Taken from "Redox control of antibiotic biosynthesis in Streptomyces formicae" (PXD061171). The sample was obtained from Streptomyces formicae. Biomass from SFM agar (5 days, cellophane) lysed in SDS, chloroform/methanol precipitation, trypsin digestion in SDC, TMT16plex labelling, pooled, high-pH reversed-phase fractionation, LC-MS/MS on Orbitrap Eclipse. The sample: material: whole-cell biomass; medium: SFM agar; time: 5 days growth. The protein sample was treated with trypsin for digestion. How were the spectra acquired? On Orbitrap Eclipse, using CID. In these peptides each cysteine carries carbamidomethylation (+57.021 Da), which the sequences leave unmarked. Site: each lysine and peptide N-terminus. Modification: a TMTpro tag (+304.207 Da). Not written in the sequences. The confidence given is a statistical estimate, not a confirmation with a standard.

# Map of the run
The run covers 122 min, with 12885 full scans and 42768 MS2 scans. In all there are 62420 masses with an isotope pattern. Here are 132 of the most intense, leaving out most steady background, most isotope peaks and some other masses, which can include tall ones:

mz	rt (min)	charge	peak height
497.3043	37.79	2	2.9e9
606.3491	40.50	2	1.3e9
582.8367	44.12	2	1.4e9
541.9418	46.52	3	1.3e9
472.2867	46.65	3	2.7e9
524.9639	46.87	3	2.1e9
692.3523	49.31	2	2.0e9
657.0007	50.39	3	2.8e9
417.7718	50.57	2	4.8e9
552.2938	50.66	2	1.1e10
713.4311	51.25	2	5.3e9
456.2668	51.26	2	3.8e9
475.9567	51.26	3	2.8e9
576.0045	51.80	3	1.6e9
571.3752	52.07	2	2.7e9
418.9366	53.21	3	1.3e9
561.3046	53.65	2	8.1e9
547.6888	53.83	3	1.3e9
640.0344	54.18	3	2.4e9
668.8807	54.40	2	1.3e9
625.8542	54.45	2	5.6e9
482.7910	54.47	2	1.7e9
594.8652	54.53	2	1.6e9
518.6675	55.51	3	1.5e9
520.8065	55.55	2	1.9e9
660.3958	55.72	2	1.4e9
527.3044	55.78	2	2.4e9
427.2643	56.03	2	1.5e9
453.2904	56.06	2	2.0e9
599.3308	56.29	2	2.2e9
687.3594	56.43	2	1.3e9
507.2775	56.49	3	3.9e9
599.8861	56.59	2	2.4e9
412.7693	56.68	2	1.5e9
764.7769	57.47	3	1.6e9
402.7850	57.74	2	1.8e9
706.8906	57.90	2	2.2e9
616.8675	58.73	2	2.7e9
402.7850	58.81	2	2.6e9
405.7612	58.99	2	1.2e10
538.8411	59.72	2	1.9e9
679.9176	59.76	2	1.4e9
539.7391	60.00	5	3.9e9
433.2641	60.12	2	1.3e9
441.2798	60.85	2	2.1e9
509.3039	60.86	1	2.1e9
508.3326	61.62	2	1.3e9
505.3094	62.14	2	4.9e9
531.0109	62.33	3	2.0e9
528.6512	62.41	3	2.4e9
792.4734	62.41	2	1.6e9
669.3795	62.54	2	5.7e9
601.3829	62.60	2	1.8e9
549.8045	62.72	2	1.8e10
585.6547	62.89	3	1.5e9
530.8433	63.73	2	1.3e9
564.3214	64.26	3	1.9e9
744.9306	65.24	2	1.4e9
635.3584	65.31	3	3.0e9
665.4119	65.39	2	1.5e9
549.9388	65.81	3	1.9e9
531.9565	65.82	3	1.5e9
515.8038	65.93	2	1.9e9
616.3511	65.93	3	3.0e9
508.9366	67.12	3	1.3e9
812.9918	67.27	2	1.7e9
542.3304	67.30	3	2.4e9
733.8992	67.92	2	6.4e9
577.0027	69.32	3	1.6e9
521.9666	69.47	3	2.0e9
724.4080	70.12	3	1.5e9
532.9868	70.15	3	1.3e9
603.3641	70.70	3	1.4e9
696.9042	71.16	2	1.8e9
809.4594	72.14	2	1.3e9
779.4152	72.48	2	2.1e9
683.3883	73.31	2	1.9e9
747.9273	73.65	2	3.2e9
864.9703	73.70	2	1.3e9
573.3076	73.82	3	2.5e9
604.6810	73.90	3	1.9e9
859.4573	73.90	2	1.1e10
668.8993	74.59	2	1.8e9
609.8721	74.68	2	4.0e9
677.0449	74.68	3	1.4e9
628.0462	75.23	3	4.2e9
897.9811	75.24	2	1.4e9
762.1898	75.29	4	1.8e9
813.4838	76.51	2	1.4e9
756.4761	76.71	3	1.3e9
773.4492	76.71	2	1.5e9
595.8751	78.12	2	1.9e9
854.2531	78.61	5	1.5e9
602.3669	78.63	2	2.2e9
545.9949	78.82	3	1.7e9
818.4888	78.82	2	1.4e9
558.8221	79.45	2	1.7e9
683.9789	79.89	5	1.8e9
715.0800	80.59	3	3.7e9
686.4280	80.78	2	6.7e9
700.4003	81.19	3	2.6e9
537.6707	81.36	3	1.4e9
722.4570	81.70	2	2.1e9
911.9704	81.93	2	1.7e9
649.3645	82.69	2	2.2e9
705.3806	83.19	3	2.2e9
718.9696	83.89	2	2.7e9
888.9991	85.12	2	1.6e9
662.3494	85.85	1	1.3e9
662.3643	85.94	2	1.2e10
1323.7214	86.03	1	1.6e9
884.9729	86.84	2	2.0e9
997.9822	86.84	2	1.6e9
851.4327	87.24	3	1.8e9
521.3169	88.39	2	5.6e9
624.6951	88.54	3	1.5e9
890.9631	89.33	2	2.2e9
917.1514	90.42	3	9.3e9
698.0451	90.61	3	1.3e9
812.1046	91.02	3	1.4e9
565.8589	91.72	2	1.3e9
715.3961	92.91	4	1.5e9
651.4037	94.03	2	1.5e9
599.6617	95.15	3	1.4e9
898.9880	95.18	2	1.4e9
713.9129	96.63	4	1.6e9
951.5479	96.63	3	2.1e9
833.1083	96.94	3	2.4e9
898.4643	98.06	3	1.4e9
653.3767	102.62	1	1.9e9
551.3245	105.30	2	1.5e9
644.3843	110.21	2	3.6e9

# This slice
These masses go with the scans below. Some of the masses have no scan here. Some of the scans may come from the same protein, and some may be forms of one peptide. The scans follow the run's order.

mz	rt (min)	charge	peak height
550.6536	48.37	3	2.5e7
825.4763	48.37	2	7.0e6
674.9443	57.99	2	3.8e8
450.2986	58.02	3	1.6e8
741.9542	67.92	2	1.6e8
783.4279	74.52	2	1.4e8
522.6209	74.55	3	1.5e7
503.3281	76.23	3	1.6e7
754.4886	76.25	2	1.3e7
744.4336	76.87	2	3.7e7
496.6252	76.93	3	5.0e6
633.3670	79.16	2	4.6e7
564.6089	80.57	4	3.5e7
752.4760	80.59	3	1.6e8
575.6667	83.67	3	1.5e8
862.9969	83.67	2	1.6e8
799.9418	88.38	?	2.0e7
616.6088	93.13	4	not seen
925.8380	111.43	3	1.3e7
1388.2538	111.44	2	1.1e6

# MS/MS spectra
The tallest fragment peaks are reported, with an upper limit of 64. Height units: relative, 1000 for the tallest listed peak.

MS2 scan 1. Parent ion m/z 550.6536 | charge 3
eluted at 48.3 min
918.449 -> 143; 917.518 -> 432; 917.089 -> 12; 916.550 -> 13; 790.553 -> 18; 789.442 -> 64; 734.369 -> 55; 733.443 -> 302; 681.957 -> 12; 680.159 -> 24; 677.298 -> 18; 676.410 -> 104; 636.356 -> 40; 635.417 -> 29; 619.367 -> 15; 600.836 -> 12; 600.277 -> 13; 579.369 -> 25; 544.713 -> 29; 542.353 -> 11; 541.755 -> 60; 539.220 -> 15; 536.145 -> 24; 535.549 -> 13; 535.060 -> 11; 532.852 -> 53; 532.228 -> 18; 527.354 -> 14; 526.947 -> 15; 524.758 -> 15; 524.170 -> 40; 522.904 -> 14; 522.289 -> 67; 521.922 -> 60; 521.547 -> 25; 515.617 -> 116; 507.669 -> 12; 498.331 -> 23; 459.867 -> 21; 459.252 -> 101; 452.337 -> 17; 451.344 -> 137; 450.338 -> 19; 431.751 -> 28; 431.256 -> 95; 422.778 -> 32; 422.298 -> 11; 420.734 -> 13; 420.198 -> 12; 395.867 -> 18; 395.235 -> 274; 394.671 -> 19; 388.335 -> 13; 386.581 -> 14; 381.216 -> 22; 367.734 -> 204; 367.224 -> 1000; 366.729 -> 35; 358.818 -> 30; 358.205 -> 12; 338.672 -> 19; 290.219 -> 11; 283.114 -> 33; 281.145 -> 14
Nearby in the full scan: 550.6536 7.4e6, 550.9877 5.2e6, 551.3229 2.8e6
Ion assignments: 579.369 y(2) +QK, 733.443 y(4) +PG, 367.224 y(4)^2+, 431.256 y(5)^2+ +Q, 789.442 b(5), 917.518 b(6) +Q, 619.367 y(3)-NH3, 431.751 y(5)^2+ M+1
Possible identities:
- ADQGLQPGQK, fairly high, 85%
From: Valine--tRNA ligase (valS, A0A291Q8K4)

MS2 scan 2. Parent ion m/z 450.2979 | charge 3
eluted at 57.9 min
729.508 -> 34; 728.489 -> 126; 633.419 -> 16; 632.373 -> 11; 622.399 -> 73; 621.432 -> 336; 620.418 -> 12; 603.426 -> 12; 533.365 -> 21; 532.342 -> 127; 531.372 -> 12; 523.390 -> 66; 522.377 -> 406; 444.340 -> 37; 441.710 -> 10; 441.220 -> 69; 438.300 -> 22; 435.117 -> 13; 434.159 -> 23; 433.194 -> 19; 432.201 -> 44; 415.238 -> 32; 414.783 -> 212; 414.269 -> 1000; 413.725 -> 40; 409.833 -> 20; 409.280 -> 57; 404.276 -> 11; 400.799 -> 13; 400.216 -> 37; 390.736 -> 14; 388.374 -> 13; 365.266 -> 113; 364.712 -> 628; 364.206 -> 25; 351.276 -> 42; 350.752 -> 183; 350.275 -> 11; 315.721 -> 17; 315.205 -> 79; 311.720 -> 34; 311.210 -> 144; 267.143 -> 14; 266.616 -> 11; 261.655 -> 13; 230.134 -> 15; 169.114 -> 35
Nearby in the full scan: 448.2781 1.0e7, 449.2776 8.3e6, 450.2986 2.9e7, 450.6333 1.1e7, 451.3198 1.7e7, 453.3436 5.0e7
Ion assignments: 522.377 y(2) +AK, 621.432 y(3) +V, 311.210 y(3)^2+, 409.280 y(5)^2+ +PV, 404.276 b(1) +V, 532.342 b(2) +Q, 728.489 b(4) +PV, 603.426 y(3)-H2O
Possible identities:
- VQPVVAK, high, 99%
From: beta-N-acetylhexosaminidase (KY5_2925c, A0A291Q8Z3)

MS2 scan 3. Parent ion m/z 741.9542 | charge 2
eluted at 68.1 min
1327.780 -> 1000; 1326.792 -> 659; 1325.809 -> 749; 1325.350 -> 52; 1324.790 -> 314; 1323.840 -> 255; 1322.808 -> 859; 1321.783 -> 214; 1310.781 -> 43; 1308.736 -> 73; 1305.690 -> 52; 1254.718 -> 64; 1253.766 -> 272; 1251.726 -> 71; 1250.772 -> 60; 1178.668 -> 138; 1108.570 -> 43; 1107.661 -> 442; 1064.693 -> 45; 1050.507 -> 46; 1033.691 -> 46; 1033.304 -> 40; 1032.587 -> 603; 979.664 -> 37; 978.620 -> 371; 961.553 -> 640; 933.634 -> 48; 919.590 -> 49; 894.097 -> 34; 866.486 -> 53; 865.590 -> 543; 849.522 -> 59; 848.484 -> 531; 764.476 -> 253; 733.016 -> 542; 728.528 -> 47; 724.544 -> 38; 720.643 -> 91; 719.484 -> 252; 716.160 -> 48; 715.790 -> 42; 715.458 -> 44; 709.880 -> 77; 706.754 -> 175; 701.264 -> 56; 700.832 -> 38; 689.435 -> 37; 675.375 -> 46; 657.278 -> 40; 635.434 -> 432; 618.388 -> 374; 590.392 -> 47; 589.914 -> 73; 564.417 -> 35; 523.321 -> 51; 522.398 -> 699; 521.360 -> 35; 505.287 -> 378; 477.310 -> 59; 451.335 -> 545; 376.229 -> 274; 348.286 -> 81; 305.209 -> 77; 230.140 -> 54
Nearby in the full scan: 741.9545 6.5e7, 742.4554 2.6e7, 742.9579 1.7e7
Ion assignments: 451.335 y(1) +K, 635.434 y(3) +IA, 764.476 y(4) +E, 978.620 y(6) +LT, 1107.661 y(7) +E, 505.287 b(2) +AE, 618.388 b(3) +L, 848.484 b(5) +TE, 961.553 b(6) +I, 1032.587 b(7) +A, 477.310 a(2), 590.392 a(3)
Possible identities:
- AELTEIAK, high, 99%
From: Probable N-succinyldiaminopimelate aminotransferase DapC (KY5_4247c, A0A291QCT9)

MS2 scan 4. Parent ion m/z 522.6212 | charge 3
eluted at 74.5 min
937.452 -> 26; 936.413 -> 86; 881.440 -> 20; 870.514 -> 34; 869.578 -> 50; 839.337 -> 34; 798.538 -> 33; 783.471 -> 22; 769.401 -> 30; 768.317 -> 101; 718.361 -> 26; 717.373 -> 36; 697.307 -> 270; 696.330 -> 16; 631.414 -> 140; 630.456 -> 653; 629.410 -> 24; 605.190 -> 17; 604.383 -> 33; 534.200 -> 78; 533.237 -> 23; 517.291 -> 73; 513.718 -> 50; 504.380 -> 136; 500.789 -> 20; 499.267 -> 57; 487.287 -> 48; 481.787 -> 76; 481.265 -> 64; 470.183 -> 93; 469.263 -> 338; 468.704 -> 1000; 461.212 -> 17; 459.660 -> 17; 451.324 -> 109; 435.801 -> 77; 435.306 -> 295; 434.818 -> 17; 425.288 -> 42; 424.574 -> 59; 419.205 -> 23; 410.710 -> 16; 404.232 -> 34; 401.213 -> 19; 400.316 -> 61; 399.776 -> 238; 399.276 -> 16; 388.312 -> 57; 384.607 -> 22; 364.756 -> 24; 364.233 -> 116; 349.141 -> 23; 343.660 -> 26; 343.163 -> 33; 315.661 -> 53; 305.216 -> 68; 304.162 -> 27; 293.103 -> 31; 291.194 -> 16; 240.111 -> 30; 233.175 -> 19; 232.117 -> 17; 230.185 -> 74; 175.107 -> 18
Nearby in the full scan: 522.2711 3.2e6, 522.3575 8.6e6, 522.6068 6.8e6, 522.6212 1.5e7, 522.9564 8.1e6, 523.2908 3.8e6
Ion assignments: 304.162 y(2) +ER, 534.200 y(4) +DD, 349.141 y(5)^2+ +Y, 768.317 y(6) +A, 839.337 y(7) +A, 936.413 y(8) +P, 468.704 y(8)^2+, 630.456 b(3) +VLL, 798.538 b(5) +PA, 869.578 b(6) +A, 305.216 cleaved tag
Possible identities:
- VLLPAAYDDER, high, 99%
From: DNA polymerase III subunit gamma/tau (dnaX, A0A291QBS3)

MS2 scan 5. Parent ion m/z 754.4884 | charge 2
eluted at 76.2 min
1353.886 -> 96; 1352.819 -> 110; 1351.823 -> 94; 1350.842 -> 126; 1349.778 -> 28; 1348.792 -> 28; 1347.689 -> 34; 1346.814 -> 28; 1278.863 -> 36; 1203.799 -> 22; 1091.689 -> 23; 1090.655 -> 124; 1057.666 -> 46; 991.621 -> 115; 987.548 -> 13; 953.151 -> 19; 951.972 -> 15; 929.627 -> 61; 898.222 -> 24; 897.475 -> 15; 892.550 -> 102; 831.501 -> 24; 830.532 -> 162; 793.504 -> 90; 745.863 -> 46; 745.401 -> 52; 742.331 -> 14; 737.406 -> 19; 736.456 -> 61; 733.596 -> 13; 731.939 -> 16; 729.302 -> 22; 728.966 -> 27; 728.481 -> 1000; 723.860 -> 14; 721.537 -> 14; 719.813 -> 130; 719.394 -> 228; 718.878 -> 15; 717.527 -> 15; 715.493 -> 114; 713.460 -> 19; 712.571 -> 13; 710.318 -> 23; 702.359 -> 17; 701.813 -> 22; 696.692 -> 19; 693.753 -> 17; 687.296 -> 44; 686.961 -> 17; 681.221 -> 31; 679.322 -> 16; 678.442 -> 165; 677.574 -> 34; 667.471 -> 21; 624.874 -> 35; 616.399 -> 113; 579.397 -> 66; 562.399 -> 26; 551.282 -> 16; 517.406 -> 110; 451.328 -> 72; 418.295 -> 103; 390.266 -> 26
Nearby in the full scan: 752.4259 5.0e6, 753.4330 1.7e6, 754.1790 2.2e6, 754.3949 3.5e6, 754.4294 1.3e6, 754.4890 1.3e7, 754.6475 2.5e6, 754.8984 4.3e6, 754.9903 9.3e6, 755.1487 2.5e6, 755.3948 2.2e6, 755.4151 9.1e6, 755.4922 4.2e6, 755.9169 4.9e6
Ion assignments: 451.328 y(1) +K, 579.397 y(2) +Q, 678.442 y(3) +V, 793.504 y(4) +D, 892.550 y(5) +V, 991.621 y(6) +V, 1090.655 y(7) +V, 418.295 b(1) +L, 715.493 b(4) +VVV, 830.532 b(5) +D, 929.627 b(6) +V, 1057.666 b(7) +Q
Possible identities:
- LVVVDVQK, high, 99%
From: Isochorismatase (KY5_4524c, A0A291QD41)

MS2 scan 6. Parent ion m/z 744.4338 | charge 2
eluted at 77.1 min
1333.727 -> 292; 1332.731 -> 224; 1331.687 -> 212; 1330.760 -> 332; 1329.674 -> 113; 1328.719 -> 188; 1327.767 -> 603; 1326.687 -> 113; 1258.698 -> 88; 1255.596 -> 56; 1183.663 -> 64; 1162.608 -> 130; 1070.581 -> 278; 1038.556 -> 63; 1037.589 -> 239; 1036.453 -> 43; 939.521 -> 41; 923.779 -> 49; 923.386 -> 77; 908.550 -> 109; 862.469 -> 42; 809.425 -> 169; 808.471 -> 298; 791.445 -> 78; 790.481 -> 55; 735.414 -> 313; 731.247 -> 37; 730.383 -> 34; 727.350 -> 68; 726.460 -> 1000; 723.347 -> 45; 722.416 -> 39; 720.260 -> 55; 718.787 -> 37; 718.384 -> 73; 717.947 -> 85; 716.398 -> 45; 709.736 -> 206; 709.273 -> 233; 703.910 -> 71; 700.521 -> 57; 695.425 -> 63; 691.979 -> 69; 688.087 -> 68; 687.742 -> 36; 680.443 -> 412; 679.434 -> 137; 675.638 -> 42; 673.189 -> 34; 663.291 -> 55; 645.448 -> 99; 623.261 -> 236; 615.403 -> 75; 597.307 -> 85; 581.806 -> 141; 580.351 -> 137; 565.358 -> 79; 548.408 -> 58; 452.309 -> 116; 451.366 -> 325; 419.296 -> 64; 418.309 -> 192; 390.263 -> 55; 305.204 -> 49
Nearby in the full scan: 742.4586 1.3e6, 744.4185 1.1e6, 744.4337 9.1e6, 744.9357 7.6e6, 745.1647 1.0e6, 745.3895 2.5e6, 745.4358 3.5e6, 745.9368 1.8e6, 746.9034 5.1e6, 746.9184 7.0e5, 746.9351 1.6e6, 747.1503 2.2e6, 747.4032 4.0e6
Ion assignments: 580.351 y(2) +EK, 679.434 y(3) +V, 808.471 y(4) +E, 1070.581 y(6) +FD, 418.309 b(1) +L, 565.358 b(2) +F, 809.425 b(4) +DE, 790.481 y(4)-H2O, 791.445 b(4)-H2O, 735.414 parent-H2O^2+
Possible identities:
- LFDEVEK, high, 99%
From: ATP-dependent Clp protease ATP-binding subunit (J4032_02715, A0ABY3WDC2)

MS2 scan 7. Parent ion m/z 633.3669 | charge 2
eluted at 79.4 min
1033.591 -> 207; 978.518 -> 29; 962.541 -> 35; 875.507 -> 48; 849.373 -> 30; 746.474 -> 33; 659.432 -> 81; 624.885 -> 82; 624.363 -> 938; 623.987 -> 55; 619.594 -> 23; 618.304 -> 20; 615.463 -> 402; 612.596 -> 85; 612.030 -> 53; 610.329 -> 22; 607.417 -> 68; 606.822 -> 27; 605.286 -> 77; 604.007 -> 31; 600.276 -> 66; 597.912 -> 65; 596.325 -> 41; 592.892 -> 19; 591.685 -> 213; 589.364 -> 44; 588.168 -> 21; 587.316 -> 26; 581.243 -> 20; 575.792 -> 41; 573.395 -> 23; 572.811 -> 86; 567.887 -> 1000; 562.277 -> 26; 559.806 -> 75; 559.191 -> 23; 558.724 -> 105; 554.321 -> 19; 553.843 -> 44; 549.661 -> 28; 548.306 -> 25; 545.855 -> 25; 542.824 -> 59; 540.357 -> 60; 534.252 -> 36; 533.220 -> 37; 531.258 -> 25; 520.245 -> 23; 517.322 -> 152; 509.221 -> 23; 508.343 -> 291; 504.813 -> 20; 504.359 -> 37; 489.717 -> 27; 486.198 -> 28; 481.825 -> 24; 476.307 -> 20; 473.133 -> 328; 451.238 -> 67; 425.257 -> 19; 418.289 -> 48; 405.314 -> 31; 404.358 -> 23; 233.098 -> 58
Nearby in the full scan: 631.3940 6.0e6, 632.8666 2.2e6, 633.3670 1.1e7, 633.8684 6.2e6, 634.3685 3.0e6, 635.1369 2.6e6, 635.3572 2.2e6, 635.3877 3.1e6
Ion assignments: 520.245 y(5), 418.289 b(1) +I, 659.432 b(4) +GAI, 746.474 b(5) +S, 875.507 b(6) +E, 962.541 b(7) +S, 1033.591 b(8) +A, 624.363 parent-H2O^2+
Possible identities:
- IGAISESATL, fairly high, 85%
From: Aminotransferase (KY5_4777c, A0A291QEE0)

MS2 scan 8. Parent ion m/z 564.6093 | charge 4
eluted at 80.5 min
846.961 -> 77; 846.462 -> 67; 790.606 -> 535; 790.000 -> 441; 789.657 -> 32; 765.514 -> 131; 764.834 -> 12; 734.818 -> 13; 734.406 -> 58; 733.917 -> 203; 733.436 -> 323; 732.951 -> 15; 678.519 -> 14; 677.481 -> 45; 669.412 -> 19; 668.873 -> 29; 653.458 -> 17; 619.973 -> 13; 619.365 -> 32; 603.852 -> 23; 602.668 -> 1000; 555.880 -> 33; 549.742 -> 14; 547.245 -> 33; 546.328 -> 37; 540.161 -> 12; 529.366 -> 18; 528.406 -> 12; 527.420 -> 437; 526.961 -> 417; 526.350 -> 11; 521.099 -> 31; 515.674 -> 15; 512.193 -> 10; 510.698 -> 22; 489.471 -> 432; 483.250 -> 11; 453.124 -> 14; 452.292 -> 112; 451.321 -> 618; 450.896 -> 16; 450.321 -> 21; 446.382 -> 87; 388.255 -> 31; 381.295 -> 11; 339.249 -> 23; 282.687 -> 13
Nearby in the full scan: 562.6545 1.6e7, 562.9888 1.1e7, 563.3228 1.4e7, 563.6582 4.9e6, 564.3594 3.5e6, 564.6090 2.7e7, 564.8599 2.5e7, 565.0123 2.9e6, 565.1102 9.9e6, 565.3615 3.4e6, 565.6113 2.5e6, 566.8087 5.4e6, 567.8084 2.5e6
Ion assignments: 451.321 y(1) +K, 677.481 y(3) +IL, 339.249 y(3)^2+, 619.365 b(6)^2+, 733.436 b(8)^2+ +VE, 790.000 b(9)^2+ +L
Possible identities:
- KVDATNVELILK, fairly high, 90%
From: ABC-type dipeptide transport system, periplasmic component (KY5_2634, A0A291Q7R3)

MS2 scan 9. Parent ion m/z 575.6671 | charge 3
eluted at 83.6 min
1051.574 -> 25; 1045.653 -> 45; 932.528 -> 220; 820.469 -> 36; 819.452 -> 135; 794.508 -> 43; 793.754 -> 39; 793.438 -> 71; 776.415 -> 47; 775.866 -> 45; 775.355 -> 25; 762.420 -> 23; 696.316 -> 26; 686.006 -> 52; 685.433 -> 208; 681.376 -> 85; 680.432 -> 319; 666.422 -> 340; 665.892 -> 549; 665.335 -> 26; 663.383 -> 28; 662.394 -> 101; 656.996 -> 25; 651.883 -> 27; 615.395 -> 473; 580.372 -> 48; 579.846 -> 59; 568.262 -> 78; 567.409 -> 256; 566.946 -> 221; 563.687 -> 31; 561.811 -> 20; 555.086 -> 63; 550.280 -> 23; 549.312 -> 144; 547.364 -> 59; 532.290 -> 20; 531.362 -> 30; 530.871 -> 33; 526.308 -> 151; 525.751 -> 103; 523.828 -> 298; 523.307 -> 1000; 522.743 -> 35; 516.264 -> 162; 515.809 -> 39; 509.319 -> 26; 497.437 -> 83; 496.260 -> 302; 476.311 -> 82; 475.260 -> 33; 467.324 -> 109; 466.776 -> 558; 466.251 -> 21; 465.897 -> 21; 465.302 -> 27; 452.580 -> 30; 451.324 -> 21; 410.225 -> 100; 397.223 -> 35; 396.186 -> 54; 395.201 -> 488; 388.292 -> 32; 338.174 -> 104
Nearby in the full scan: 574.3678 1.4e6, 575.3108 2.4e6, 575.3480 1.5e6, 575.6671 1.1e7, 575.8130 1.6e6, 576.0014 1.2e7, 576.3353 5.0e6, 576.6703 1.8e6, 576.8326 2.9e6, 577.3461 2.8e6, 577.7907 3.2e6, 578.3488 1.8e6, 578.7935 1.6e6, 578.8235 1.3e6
Ion assignments: 338.174 y(2) +YR, 395.201 y(3) +G, 496.260 y(4) +T, 793.438 y(7) +ILA, 397.223 y(7)^2+, 762.420 b(4), 819.452 b(5) +G, 932.528 b(6) +L, 1045.653 b(7) +I, 550.280 y(5)-NH3, 776.415 y(7)-NH3, 820.469 b(5) M+1
Possible identities:
- LDTQGLILATGYR, high, 99%
From: L-lysine N6-monooxygenase MbtG (KY5_2922, A0A291Q817)

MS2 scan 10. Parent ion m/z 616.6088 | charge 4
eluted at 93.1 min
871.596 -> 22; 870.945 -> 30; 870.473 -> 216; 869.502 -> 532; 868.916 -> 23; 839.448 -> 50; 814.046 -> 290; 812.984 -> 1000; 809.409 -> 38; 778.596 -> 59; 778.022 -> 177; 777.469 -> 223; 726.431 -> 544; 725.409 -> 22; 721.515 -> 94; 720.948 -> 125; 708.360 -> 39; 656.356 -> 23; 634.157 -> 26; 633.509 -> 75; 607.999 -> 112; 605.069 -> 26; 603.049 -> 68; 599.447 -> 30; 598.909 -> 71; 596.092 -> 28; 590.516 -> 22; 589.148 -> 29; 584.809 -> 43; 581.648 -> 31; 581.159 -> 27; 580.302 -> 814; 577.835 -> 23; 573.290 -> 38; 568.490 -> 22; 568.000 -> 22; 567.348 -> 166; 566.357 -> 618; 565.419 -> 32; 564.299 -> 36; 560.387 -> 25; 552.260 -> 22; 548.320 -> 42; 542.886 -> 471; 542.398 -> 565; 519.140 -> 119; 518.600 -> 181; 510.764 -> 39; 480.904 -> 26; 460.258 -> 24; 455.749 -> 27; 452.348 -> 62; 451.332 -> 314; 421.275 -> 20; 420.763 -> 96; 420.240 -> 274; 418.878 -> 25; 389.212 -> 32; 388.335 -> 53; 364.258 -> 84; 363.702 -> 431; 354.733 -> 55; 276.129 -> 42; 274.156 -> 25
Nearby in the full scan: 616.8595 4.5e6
Ion assignments: 451.332 y(1) +K, 566.357 y(2) +D, 363.702 y(3)^2+ +C, 839.448 y(4) +I, 420.240 y(4)^2+, 455.749 y(5)^2+ +A, 720.948 b(11)^2+, 777.469 b(12)^2+ +L, 812.984 b(13)^2+ +A, 869.502 b(14)^2+ +I, 548.320 y(2)-H2O, 708.360 y(3)-H2O
Possible identities:
- TVLVVTHSVAELAICDK, medium, 75%
- TVLVVTHSVAELALCDK, very low, 15%
Leucine and isoleucine cannot be told apart here.
From: ABC transporter ATP-binding protein (KY5_1710c, A0A291Q5C0)

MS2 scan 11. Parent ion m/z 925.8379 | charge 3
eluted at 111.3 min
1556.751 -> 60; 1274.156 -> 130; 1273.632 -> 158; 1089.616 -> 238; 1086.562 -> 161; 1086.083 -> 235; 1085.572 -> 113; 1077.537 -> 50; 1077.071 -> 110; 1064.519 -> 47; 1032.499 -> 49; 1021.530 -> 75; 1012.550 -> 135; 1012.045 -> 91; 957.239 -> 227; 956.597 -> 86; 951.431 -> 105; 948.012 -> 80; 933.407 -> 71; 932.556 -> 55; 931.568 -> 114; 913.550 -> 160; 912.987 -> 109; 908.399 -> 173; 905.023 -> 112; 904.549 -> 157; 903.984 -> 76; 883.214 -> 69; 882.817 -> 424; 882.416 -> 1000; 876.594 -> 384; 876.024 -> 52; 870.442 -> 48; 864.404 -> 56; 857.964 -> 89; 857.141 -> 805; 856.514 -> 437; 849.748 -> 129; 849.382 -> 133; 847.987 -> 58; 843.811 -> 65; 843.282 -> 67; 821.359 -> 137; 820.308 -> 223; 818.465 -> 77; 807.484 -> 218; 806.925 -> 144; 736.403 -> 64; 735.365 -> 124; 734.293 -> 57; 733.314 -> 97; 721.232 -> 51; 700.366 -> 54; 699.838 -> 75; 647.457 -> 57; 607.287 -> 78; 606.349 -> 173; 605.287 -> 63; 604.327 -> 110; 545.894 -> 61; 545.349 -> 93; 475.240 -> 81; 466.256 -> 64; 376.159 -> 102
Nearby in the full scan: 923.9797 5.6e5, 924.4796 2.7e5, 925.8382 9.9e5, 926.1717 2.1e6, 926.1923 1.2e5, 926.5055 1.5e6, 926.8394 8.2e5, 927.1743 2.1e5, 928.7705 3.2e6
Ion assignments: 735.365 y(6), 864.404 y(7) +E, 951.431 y(8) +S, 1064.519 y(9) +L, 818.465 b(6), 931.568 b(7) +I, 1089.616 b(9) +GT, 933.407 y(8)-H2O, 913.550 b(7)-H2O, 932.556 b(7) M+1
Possible identities:
- TAAVGNIGTPIVDVVLSEEPYDVL, fairly high, 90%
From: UDP-N-acetylmuramoylalanine--D-glutamate ligase (murD, A0A291Q6L4)

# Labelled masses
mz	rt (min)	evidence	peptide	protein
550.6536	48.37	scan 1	ADQGLQPGQK	valS
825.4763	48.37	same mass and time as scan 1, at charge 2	ADQGLQPGQK	valS
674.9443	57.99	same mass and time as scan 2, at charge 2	VQPVVAK	beta-N-acetylhexosaminidase (A0A291Q8Z3)
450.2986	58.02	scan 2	VQPVVAK	beta-N-acetylhexosaminidase (A0A291Q8Z3)
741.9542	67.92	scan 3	AELTEIAK	Probable N-succinyldiaminopimelate aminotransferase DapC (A0A291QCT9)
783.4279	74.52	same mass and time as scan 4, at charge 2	VLLPAAYDDER	dnaX
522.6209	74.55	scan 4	VLLPAAYDDER	dnaX
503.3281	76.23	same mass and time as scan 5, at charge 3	LVVVDVQK	Isochorismatase (A0A291QD41)
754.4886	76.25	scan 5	LVVVDVQK	Isochorismatase (A0A291QD41)
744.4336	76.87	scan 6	LFDEVEK	ATP-dependent Clp protease ATP-binding subunit (A0ABY3WDC2)
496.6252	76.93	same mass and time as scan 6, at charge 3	LFDEVEK	ATP-dependent Clp protease ATP-binding subunit (A0ABY3WDC2)
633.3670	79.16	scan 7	IGAISESATL	Aminotransferase (A0A291QEE0)
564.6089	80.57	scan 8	KVDATNVELILK	ABC-type dipeptide transport system, periplasmic component (A0A291Q7R3)
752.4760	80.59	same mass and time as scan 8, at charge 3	KVDATNVELILK	ABC-type dipeptide transport system, periplasmic component (A0A291Q7R3)
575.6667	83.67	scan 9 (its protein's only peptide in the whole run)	LDTQGLILATGYR	L-lysine N6-monooxygenase MbtG (A0A291Q817) (rests on one peptide)
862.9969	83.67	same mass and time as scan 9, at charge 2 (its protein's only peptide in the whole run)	LDTQGLILATGYR	L-lysine N6-monooxygenase MbtG (A0A291Q817) (rests on one peptide)
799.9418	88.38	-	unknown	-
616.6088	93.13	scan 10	TVLVVTHSVAELAICDK (I or L uncertain)	ABC transporter ATP-binding protein (A0A291Q5C0)
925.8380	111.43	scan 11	TAAVGNIGTPIVDVVLSEEPYDVL	murD
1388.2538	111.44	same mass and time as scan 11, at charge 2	TAAVGNIGTPIVDVVLSEEPYDVL	murD